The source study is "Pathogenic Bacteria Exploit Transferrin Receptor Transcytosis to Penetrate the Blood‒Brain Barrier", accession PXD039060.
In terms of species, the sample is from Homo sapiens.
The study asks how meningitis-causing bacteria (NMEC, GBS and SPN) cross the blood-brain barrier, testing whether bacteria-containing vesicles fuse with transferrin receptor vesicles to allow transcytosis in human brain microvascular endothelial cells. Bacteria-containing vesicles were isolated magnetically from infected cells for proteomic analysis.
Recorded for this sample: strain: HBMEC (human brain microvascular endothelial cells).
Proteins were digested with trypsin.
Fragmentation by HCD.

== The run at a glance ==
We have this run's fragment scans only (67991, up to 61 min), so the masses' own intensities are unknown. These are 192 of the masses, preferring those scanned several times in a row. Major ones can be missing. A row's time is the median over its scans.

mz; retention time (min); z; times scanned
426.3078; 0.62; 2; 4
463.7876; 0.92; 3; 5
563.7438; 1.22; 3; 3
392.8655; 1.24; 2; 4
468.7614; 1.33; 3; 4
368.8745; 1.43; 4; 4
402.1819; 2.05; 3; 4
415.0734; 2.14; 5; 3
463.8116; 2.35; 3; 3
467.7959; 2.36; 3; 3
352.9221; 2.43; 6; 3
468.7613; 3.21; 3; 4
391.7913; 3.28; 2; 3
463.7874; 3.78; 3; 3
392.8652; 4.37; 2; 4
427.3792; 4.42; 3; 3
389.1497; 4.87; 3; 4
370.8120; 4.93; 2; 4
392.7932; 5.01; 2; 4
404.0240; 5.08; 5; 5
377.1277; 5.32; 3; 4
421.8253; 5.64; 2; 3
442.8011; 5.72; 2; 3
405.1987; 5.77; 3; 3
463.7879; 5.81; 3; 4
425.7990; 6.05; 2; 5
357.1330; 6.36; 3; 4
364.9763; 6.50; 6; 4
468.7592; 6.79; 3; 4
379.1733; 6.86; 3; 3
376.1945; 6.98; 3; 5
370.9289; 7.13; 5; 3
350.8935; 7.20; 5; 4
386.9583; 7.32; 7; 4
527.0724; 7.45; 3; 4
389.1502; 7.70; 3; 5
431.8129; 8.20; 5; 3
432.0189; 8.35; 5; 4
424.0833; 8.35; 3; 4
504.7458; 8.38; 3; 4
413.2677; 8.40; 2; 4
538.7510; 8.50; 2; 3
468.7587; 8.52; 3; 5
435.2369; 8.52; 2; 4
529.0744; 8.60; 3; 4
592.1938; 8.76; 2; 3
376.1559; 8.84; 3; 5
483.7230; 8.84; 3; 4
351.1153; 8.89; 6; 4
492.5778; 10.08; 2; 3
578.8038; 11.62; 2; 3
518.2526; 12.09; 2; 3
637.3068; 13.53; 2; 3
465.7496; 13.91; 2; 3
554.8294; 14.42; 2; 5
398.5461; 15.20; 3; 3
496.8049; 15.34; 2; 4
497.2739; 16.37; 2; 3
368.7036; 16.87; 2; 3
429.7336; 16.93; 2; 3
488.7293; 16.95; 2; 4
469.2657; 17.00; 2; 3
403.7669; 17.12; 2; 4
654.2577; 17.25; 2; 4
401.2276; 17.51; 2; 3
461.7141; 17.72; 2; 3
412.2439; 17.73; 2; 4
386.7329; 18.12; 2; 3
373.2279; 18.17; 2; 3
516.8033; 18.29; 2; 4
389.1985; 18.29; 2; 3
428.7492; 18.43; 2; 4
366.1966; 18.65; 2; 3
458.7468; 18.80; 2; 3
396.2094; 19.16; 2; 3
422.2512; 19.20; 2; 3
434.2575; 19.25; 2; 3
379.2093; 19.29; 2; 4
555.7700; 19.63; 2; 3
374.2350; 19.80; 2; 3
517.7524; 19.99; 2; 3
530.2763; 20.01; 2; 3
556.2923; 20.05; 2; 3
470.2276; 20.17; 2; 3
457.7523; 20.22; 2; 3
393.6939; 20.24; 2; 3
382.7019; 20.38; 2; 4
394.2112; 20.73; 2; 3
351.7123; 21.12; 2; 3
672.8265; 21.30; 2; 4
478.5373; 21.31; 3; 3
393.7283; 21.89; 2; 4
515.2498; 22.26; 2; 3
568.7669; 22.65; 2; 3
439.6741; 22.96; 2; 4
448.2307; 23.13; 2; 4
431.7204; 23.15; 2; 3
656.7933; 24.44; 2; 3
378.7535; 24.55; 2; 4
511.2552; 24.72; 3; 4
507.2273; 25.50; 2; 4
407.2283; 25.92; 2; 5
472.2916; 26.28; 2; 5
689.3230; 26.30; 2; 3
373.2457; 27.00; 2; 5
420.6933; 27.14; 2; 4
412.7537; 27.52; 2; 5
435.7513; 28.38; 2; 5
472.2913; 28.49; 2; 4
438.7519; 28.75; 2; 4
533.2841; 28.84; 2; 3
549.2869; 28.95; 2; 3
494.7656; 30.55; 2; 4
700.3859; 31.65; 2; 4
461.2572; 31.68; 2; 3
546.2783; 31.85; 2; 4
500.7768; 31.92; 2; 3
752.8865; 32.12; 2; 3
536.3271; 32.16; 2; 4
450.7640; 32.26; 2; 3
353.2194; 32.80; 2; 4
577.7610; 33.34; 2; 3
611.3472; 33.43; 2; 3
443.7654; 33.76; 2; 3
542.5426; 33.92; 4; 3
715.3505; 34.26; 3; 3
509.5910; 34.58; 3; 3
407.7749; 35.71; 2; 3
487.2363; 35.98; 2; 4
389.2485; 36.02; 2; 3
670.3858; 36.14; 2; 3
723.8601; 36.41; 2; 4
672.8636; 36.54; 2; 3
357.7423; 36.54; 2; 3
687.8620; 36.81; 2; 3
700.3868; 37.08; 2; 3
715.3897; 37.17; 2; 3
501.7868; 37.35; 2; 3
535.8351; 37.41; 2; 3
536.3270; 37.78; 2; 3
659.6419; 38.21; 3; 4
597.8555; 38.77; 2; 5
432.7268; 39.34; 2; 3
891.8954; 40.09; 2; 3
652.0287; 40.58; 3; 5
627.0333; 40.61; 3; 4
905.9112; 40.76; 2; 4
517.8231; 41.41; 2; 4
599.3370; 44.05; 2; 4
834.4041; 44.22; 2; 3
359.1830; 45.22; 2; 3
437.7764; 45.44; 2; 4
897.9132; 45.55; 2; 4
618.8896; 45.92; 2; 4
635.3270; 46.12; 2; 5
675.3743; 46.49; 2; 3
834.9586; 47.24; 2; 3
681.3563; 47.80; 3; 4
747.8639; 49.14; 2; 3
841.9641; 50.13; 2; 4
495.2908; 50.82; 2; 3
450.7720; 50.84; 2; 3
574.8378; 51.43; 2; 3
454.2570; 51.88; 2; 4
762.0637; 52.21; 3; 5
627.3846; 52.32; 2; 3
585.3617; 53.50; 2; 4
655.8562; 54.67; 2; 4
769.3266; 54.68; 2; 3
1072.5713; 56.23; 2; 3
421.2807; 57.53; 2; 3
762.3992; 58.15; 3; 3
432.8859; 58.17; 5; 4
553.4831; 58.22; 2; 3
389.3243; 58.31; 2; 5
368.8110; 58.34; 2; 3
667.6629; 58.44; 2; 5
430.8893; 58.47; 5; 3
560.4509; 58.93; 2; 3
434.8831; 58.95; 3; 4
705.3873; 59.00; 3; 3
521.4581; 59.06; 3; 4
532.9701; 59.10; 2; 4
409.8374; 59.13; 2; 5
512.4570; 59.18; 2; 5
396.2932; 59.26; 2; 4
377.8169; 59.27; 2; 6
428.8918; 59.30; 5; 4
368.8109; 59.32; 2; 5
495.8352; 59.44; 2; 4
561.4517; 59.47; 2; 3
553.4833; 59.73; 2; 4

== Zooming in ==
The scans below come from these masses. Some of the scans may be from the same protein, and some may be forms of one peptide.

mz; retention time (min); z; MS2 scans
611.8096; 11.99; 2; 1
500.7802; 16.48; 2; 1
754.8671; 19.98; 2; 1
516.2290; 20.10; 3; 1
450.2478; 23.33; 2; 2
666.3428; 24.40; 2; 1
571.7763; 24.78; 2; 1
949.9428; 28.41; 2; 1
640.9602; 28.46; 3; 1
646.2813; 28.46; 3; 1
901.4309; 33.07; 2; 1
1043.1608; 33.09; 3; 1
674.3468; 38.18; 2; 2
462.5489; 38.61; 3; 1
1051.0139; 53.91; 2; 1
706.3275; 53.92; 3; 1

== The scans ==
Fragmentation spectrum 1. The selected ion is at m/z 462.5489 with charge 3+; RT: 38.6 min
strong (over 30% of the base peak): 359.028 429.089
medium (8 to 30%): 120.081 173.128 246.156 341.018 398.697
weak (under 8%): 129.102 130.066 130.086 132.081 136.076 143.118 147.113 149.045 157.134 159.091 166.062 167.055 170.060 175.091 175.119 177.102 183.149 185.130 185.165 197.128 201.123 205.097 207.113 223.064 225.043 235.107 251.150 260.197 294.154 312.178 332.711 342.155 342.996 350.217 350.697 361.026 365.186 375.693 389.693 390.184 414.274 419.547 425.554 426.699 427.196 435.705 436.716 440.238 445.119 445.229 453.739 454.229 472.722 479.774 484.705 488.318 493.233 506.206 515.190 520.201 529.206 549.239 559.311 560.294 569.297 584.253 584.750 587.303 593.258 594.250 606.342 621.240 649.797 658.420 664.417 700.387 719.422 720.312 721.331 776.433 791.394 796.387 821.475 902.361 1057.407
Assignments: 120.081 = immonium F | 129.102 = y1-H2O | 130.086 = y1-NH3 | 147.113 = y1 | 173.128 = a2 | 201.123 = b2 | 260.197 = y2 | 426.699 = y7-H2O++ | 427.196 = y7-NH3++ | 435.705 = y7++ | 484.705 = y8-NH3++ | 584.253 = y10-H2O++ | 584.750 = y10-NH3++ | 593.258 = y10++ | 649.797 = y11++
Match: SLAEDFAEQPIK, carrying a calcium ion in place of two protons (+37.947 Da) at an undetermined site (25%)

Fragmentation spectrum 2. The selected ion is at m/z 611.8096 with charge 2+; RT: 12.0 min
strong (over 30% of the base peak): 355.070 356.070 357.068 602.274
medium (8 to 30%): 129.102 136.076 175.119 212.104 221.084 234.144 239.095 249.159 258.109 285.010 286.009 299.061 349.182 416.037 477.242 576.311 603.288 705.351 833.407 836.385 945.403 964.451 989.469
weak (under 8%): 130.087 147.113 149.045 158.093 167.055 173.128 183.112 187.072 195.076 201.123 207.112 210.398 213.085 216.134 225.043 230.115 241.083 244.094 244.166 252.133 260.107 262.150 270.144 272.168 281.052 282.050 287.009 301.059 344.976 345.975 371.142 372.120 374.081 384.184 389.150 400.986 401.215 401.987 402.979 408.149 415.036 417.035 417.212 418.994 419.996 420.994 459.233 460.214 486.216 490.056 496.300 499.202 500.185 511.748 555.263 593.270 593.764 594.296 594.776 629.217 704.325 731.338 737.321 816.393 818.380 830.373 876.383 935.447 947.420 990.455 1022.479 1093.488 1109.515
Assignments: 129.102 = y1-H2O | 130.087 = y1-NH3 | 147.113 = y1 | 173.128 = a2 | 183.112 = b2-H2O | 201.123 = b2 | 216.134 = y2-H2O | 234.144 = y2 | 270.144 = b3-H2O | 459.233 = y8-H2O++ | 511.748 = y9++ | 555.263 = y10++ | 603.288 = prec-NH3++ | 737.321 = y6 | 818.380 = y7-H2O | 836.385 = y7 | 935.447 = y8 | 989.469 = b9 | 1022.479 = y9 | 1109.515 = y10
Match: LSSVVTQHDSK and a sodium ion in place of a proton (+21.982 Da), position not fixed by the fragments (40%)

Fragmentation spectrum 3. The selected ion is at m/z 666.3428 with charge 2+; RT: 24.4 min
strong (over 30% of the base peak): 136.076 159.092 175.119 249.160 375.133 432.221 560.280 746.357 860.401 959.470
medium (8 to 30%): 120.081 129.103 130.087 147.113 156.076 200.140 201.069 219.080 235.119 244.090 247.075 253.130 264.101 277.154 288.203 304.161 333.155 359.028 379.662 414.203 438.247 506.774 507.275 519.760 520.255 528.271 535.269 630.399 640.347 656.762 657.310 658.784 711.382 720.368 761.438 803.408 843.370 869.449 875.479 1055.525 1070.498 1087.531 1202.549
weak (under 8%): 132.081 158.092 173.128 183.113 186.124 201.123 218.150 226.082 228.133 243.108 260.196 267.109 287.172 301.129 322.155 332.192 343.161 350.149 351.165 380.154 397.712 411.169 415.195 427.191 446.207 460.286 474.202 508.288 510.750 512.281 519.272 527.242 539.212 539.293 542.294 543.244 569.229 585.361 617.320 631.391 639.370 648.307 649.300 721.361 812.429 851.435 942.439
Assignments: 136.076 = immonium Y | 156.076 = y1 | 159.092 = immonium W | 235.119 = y2-H2O | 249.160 = a2 | 253.130 = y2 | 277.154 = b2 | 287.172 = internal TGK | 397.712 = y8-H2O++ | 438.247 = y4 | 519.760 = y10-NH3++ | 520.255 = b4 | 528.271 = y10++ | 539.293 = y5 | 640.347 = y6 | 711.382 = y7 | 812.429 = y8 | 851.435 = y9-H2O | 869.449 = y9 | 1055.525 = y10
Match: IYWGTATTGKPH (99%)

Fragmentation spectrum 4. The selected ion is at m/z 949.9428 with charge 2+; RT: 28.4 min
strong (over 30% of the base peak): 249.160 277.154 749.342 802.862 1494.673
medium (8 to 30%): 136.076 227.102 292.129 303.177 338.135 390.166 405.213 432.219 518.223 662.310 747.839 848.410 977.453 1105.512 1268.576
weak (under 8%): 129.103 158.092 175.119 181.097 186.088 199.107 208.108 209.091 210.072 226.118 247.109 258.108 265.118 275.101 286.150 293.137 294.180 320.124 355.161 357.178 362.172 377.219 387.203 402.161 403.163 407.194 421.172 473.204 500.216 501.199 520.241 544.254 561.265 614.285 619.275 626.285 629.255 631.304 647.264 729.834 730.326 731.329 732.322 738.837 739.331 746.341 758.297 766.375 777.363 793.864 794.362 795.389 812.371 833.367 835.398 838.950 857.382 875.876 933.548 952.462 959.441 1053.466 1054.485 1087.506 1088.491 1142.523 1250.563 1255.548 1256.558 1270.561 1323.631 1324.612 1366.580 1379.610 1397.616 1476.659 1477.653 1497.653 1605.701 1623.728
Assignments: 136.076 = immonium Y | 158.092 = y1-NH3 | 175.119 = y1 | 199.107 = internal PE-CO | 209.091 = internal PE-H2O | 226.118 = internal QP | 227.102 = internal PE | 249.160 = a2 | 258.108 = internal QE | 277.154 = b2 | 286.150 = y2-NH3 | 292.129 = internal YQ | 303.177 = y2 | 355.161 = internal QPE | 357.178 = internal QEV | 377.219 = a3 | 387.203 = b3-H2O | 390.166 = internal PEY | 403.163 = internal EYQ-H2O | 405.213 = b3 | 421.172 = internal EYQ | 432.219 = y3 | 518.223 = internal YQPE | 520.241 = internal YQEV | 544.254 = y9-H2O++ | 561.265 = y4 | 614.285 = b5-NH3 | 631.304 = b5 | 647.264 = internal PEYQE | 662.310 = y5 | 731.329 = y6-H2O | 732.322 = y6-NH3 | 738.837 = y12-H2O++ | 739.331 = y12-NH3++ | 747.839 = y12++ | 749.342 = y6 | 802.862 = y13-H2O++ | 848.410 = y7 | 959.441 = y8-H2O | 977.453 = y8 | 1087.506 = y9-H2O | 1088.491 = y9-NH3 | 1105.512 = y9 | 1250.563 = y10-H2O | 1268.576 = y10 | 1379.610 = y11-H2O | 1397.616 = y11 | 1476.659 = y12-H2O | 1477.653 = y12-NH3 | 1494.673 = y12 | 1605.701 = y13-NH3
Match: LYQPEYQEVSTEEQR (99%)

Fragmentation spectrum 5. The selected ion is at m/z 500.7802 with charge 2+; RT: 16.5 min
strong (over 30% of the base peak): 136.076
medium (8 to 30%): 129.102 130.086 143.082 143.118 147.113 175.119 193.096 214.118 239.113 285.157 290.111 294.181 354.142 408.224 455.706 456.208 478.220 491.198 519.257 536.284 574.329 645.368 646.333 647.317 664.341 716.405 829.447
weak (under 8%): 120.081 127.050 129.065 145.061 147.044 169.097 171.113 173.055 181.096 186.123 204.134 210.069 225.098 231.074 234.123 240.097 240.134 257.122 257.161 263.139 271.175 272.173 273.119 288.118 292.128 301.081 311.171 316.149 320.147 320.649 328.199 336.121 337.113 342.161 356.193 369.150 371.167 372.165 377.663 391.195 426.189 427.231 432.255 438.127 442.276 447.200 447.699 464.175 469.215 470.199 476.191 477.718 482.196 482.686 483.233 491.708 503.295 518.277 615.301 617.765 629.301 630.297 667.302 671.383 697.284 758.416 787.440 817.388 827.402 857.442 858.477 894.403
Assignments: 143.082 = b2 | 175.119 = y1 | 186.123 = a3 | 214.118 = b3 | 257.161 = a4 | 285.157 = b4 | 328.199 = a5 | 356.193 = b5 | 427.231 = b6 | 432.255 = y4 | 503.295 = y5 | 574.329 = y6 | 645.368 = y7 | 716.405 = y8 | 787.440 = y9 | 858.477 = y10
Match: AAAAAAAAAVSR (99%)

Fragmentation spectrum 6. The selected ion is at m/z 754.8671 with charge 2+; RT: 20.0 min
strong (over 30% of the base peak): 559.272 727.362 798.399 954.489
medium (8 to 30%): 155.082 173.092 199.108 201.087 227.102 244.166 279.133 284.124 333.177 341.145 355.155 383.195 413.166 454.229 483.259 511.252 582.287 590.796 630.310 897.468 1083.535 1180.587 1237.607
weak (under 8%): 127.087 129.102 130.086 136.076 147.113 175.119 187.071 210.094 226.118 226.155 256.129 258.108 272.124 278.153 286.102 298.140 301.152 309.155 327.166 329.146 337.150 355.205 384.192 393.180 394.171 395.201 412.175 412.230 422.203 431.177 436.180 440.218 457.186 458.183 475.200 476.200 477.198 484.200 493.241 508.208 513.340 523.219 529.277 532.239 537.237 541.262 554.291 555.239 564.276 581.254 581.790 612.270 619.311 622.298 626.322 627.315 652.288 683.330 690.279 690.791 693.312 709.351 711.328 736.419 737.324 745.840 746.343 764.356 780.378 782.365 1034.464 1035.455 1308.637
Assignments: 127.087 = internal GP-CO | 129.102 = y1-H2O | 130.086 = y1-NH3 | 147.113 = y1 | 155.082 = internal GP | 173.092 = a2 | 187.071 = internal EG | 199.108 = internal PE-CO | 201.087 = b2 | 226.118 = internal AGP | 227.102 = internal PE | 258.108 = internal EAG | 272.124 = b3 | 284.124 = internal GPE | 298.140 = internal APE | 301.152 = a4 | 329.146 = b4 | 333.177 = y3 | 341.145 = internal GPEG | 383.195 = internal PEGV | 413.166 = internal PEGE | 454.229 = internal PEGVA | 541.262 = y5-H2O | 555.239 = b6 | 559.272 = y5 | 581.254 = internal PAPEGE | 581.790 = y12-H2O++ | 582.287 = y12-NH3++ | 590.796 = y12++ | 619.311 = y13++ | 630.310 = y6 | 709.351 = y7-H2O | 711.328 = b8 | 727.362 = y7 | 764.356 = b9-H2O | 782.365 = b9 | 798.399 = y8 | 897.468 = y9 | 954.489 = y10 | 1083.535 = y11 | 1180.587 = y12 | 1237.607 = y13 | 1308.637 = y14
Match: AEAGPEGVAPAPEGEK (99%)

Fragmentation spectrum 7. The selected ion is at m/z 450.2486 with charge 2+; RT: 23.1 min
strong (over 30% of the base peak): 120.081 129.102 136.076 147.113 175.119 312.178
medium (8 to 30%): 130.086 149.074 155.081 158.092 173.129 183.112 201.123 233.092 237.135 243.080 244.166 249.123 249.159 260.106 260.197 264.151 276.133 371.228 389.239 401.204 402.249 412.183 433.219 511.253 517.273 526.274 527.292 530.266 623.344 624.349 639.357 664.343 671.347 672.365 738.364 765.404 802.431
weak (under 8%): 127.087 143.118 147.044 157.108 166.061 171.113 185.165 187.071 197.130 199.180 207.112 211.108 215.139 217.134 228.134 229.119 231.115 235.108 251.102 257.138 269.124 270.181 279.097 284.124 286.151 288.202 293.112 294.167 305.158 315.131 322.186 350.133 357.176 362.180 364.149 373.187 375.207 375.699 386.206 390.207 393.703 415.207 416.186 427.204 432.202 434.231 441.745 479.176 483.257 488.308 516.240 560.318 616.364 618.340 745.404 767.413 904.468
Assignments: 127.087 = a2 | 129.102 = y1-H2O | 130.086 = y1-NH3 | 147.113 = y1 | 155.081 = b2 | 260.197 = y2 | 284.124 = b3 | 371.228 = y3-H2O | 389.239 = y3 | 412.183 = b4 | 483.257 = a5 | 488.308 = y4 | 511.253 = b5 | 616.364 = y5 | 745.404 = y6 | 802.431 = y7
Match: PGEQVELK (99%)

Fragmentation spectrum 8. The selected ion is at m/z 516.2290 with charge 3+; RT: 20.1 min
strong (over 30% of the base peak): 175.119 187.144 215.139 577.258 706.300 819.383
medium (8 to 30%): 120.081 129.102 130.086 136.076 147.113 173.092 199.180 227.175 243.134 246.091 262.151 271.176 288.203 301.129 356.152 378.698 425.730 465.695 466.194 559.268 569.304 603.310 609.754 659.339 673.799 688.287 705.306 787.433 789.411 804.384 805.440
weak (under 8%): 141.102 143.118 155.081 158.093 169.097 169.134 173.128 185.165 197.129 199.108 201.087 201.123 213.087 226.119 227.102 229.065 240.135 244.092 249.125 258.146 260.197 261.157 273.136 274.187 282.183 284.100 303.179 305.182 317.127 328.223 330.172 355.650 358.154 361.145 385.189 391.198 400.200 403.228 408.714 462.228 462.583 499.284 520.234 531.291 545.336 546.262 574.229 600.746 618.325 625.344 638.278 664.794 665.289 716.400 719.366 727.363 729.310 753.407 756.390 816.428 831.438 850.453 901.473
Assignments: 129.102 = y1-H2O | 130.086 = y1-NH3 | 147.113 = y1 | 173.092 = a2 | 201.087 = b2 | 258.146 = y2-H2O | 559.268 = y5 | 638.278 = y13++ | 664.794 = y14-H2O++ | 665.289 = y14-NH3++ | 673.799 = y14++ | 727.363 = y7 | 729.310 = y15-H2O++
Match: AEAGPEGVAPAPEGEK with a calcium ion in place of two protons (+37.947 Da) (unlocalised) (40%)

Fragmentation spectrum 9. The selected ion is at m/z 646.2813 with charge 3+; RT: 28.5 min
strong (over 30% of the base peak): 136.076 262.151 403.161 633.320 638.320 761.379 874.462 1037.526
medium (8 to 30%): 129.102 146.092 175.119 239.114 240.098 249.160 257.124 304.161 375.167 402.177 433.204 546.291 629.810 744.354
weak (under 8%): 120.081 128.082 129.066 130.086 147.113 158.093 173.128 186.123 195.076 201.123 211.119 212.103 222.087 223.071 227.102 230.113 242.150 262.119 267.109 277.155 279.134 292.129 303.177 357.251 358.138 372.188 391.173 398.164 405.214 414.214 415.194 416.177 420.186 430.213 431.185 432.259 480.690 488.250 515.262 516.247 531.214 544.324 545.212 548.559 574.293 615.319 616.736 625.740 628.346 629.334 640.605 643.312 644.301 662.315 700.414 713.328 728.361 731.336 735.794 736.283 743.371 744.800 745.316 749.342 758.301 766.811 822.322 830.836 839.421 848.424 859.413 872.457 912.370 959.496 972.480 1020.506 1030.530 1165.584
Compared with scan 4, the neutral mass is about 37.95 Da heavier. Shared peaks include scan 4's b2, b3, y1, y2, y5 and y6. Moved by the same mass, divided by the ion's charge: that scan's y12++ to 766.811.
Assignments: 136.076 = immonium Y | 158.093 = y1-NH3 | 175.119 = y1 | 249.160 = a2 | 277.155 = b2 | 303.177 = y2 | 405.214 = b3 | 415.194 = y3-NH3 | 640.605 = prec-NH3+++ | 644.301 = y5-H2O | 662.315 = y5 | 731.336 = y6-H2O | 749.342 = y6 | 758.301 = y12-NH3++ | 766.811 = y12++ | 822.322 = y13-NH3++ | 830.836 = y13++ | 912.370 = y14++
Match: LYQPEYQEVSTEEQR plus a calcium ion in place of two protons (+37.947 Da), site not determined (75%)

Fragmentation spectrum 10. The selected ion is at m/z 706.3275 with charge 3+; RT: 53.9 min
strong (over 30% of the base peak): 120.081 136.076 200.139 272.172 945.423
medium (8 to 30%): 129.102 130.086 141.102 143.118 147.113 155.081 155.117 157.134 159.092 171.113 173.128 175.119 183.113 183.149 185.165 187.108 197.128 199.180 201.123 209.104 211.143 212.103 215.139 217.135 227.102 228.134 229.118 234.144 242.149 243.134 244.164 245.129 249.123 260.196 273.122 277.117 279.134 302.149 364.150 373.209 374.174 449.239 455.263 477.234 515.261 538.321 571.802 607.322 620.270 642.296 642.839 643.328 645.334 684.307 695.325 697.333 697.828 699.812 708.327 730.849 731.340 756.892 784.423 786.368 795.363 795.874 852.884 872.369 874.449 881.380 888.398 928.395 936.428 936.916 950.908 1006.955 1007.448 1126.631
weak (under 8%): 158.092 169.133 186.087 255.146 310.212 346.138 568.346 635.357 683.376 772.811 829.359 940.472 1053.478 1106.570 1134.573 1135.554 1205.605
Assignments: no assignments
Match: no peptide assigned

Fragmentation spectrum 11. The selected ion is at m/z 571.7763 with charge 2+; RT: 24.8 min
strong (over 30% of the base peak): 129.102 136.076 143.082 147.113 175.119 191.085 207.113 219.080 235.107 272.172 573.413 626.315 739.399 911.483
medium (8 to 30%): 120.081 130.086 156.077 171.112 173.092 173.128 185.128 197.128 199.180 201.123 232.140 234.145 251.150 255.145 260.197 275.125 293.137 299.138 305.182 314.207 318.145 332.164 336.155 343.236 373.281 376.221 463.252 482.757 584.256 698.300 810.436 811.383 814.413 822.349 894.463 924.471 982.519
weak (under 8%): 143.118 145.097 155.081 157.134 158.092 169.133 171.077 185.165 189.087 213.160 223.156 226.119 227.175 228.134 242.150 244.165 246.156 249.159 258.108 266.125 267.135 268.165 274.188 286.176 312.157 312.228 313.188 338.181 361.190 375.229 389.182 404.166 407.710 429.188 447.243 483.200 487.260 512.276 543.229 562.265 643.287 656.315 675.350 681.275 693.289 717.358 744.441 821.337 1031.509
Assignments: 136.076 = immonium Y | 156.077 = y1 | 191.085 = a2 | 219.080 = b2 | 275.125 = y2-H2O | 293.137 = y2 | 332.164 = b3 | 404.166 = y3-NH3 | 429.188 = internal YQH | 543.229 = internal NYQH | 584.256 = y4 | 681.275 = y5-NH3 | 698.300 = y5 | 811.383 = y6 | 924.471 = y7
Match: SMLLNYQHH (99%)

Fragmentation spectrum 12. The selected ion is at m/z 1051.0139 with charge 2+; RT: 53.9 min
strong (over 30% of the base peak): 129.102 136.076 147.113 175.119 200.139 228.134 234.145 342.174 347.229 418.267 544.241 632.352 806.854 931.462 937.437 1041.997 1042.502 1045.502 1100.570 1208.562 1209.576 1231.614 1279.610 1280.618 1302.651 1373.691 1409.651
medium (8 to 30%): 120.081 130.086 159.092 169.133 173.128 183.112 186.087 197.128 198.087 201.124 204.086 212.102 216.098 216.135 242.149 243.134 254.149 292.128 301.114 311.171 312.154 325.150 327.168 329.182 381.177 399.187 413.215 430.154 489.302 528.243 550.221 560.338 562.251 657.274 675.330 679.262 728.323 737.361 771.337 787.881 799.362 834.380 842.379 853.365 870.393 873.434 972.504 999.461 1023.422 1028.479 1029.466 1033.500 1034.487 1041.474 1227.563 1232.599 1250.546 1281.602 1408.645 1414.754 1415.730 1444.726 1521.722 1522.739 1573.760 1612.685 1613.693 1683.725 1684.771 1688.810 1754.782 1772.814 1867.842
Assignments: no assignments
Match: no peptide assigned

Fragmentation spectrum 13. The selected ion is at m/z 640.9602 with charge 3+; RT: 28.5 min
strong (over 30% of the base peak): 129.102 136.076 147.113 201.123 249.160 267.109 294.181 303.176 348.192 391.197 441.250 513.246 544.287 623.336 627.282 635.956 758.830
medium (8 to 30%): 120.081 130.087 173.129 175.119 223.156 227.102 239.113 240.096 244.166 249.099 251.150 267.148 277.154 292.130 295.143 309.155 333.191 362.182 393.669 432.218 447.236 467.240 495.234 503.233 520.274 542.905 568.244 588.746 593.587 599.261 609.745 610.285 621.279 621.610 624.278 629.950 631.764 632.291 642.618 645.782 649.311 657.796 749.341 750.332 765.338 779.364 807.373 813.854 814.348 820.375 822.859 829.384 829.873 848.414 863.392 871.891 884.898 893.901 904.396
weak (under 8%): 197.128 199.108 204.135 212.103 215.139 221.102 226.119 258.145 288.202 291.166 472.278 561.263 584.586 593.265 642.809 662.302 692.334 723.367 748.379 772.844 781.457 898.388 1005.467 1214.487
Compared with scan 4, this peptide measures about 21.99 Da heavier. Shared peaks include that scan's b2, y1, y2, y3, y4, y5, y6 and y7. Shifted by that mass, divided by the ion's charge: scan 4's y12++ to 758.830.
Assignments: 136.076 = immonium Y | 175.119 = y1 | 249.160 = a2 | 277.154 = b2 | 303.176 = y2 | 432.218 = y3 | 561.263 = y4 | 645.782 = y10++ | 662.302 = y5 | 749.341 = y6 | 758.830 = y12++ | 813.854 = y13-H2O++ | 814.348 = y13-NH3++ | 822.859 = y13++ | 848.414 = y7 | 904.396 = y14++
Match: LYQPEYQEVSTEEQR and a sodium ion in place of a proton (+21.982 Da), position not fixed by the fragments (90%)

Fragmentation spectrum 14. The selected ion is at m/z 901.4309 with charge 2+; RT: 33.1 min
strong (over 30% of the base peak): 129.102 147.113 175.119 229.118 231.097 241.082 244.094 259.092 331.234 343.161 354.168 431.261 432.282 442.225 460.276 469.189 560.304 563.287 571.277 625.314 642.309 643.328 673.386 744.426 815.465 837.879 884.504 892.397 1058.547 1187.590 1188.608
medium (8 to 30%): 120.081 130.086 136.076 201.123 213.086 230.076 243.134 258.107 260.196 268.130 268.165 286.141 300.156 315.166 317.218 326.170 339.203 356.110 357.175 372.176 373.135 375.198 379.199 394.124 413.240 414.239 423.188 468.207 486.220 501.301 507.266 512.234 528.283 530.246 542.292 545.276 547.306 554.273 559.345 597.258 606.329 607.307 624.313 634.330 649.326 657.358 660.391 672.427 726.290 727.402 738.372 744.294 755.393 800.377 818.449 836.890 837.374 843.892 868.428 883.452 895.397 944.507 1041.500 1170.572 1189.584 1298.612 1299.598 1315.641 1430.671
Assignments: 129.102 = y1-H2O | 130.086 = y1-NH3 | 147.113 = y1 | 231.097 = a2 | 241.082 = b2-H2O | 259.092 = b2 | 260.196 = y2 | 317.218 = y3 | 354.168 = b3-H2O | 357.175 = internal LDQ | 372.176 = b3 | 373.135 = internal DQE | 414.239 = y4-NH3 | 431.261 = y4 | 469.189 = b4-H2O | 486.220 = internal ELDQ | 542.292 = y5-H2O | 560.304 = y5 | 597.258 = b5-H2O | 649.326 = y12-H2O++ | 673.386 = y6 | 726.290 = b6-H2O | 727.402 = y7-NH3 | 744.294 = b6 | 744.426 = y7 | 815.465 = y8 | 944.507 = y9 | 1058.547 = y10 | 1170.572 = y11-NH3 | 1187.590 = y11 | 1298.612 = y12-NH3 | 1315.641 = y12 | 1430.671 = y13
Match: EELDQENEAALENGIK (99%)

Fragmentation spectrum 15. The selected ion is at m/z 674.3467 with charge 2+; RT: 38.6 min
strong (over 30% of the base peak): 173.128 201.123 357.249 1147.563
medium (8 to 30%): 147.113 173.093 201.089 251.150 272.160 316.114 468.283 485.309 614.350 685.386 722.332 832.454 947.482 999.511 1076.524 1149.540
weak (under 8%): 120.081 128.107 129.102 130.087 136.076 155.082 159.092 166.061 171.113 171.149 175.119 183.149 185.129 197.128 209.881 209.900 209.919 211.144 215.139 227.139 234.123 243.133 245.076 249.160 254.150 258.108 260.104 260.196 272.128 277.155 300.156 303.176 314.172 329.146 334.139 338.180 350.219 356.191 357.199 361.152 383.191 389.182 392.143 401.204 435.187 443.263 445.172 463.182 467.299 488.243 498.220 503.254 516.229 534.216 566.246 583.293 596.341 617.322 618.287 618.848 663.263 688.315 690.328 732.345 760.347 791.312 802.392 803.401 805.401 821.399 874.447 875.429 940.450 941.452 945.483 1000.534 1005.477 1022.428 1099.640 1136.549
Assignments: 120.081 = immonium F | 129.102 = y1-H2O | 130.087 = y1-NH3 | 147.113 = y1 | 173.093 = internal AE-CO | 173.128 = a2 | 183.149 = internal PI-CO | 185.129 = internal LA | 201.089 = internal AE | 201.123 = b2 | 211.144 = internal PI | 245.076 = internal ED | 254.150 = b3-H2O | 258.108 = internal EQ | 260.196 = y2 | 272.160 = b3 | 314.172 = internal LAE | 316.114 = internal AED | 329.146 = internal AEQ | 334.139 = internal DFA | 357.249 = y3 | 383.191 = b4-H2O | 392.143 = internal EDF | 401.204 = b4 | 463.182 = internal AEDF | 467.299 = y4-H2O | 468.283 = y4-NH3 | 485.309 = y4 | 498.220 = b5-H2O | 516.229 = b5 | 596.341 = y5-H2O | 614.350 = y5 | 685.386 = y6 | 832.454 = y7 | 947.482 = y8 | 1076.524 = y9 | 1147.563 = y10
Match: SLAEDFAEQPIK (99%)
Another precursor seems to contribute: LGELTMQLHPVADSSPAGAK (3+), giving 171.113 = b2 | 300.156 = b3 | 443.263 = y5 | 617.322 = y7 | 999.511 = y11

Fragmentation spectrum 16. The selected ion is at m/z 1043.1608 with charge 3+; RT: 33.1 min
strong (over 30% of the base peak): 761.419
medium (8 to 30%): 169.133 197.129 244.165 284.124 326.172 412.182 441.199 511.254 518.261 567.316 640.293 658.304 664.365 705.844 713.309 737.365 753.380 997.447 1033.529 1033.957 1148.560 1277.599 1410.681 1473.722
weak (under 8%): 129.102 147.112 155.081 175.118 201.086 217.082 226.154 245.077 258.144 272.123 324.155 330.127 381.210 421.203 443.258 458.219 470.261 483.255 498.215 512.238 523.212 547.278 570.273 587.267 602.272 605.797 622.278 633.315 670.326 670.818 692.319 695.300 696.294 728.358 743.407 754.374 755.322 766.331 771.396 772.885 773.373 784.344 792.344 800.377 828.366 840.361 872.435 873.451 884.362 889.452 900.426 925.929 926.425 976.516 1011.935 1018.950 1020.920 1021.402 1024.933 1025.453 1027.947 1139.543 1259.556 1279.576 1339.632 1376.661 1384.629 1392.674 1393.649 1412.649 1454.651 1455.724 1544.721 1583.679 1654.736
Assignments: 129.102 = y1-H2O | 147.112 = y1 | 155.081 = internal PG | 169.133 = internal PV-CO | 197.129 = internal PV | 201.086 = internal EA | 217.082 = a2 | 226.154 = y2-H2O | 244.165 = y2 | 245.077 = b2 | 258.144 = internal KE | 272.123 = internal AEA | 284.124 = internal EPG | 324.155 = internal PPE | 326.172 = internal PVE | 330.127 = internal EEA | 381.210 = y7++ | 412.182 = internal PGEQ | 441.199 = internal PVED | 470.261 = y4 | 511.254 = internal PGEQV | 518.261 = internal PPPPE | 567.316 = y5 | 640.293 = internal PGEQVE | 664.365 = y6 | 692.319 = b12++ | 728.358 = y14-H2O++ | 737.365 = y14++ | 743.407 = y7-H2O | 755.322 = b7 | 761.419 = y7 | 772.885 = y15++ | 792.344 = b14++ | 872.435 = y8-NH3 | 884.362 = b8 | 925.929 = b17++ | 926.425 = b17++ iso1 | 976.516 = y9 | 997.447 = b9 | 1033.529 = y10 | 1148.560 = y11 | 1277.599 = y12 | 1376.661 = y13 | 1393.649 = y26++ | 1454.651 = b13 | 1455.724 = y14-H2O | 1473.722 = y14 | 1583.679 = b14 | 1654.736 = b15
Match: DEPGEQVELKEEAEAPVEDGSQPPPPEPK (99%)

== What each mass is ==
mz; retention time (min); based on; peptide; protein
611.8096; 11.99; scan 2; LSSVVTQHDSK with a sodium ion in place of a proton (+21.982 Da) (unlocalised) (only a guess); YARS1, if the peptide is right
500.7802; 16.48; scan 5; AAAAAAAAAVSR; ZFP91
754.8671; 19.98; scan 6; AEAGPEGVAPAPEGEK; HYOU1
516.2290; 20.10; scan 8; AEAGPEGVAPAPEGEK, carrying a calcium ion in place of two protons (+37.947 Da) at an undetermined site (only a guess); HYOU1, if the peptide is right
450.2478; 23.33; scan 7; PGEQVELK; HYOU1
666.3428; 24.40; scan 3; IYWGTATTGKPH; YARS1
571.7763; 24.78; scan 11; SMLLNYQHH; TM9SF2
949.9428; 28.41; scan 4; LYQPEYQEVSTEEQR; HYOU1
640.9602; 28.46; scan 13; LYQPEYQEVSTEEQR with a sodium ion in place of a proton (+21.982 Da) (unlocalised); HYOU1
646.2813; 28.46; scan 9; LYQPEYQEVSTEEQR with a calcium ion in place of two protons (+37.947 Da) (unlocalised) (uncertain); HYOU1, if the peptide is right
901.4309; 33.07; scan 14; EELDQENEAALENGIK; MATR3
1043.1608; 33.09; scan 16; DEPGEQVELKEEAEAPVEDGSQPPPPEPK; HYOU1
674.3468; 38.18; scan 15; SLAEDFAEQPIK; HYOU1
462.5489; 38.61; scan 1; SLAEDFAEQPIK and a calcium ion in place of two protons (+37.947 Da), position not fixed by the fragments (only a guess); HYOU1, if the peptide is right
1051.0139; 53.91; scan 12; unlabelled; -
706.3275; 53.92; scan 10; unlabelled; -

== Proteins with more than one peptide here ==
- Scans 4, 6, 7, 13, 15 and 16: 5 peptides of Hypoxia up-regulated protein 1 (HYOU1, Q9Y4L1). These scans cover residues 159-170, 614-642, 670-685 and 754-768 of its 999 residues. Scans 1, 8 and 9 may belong here too.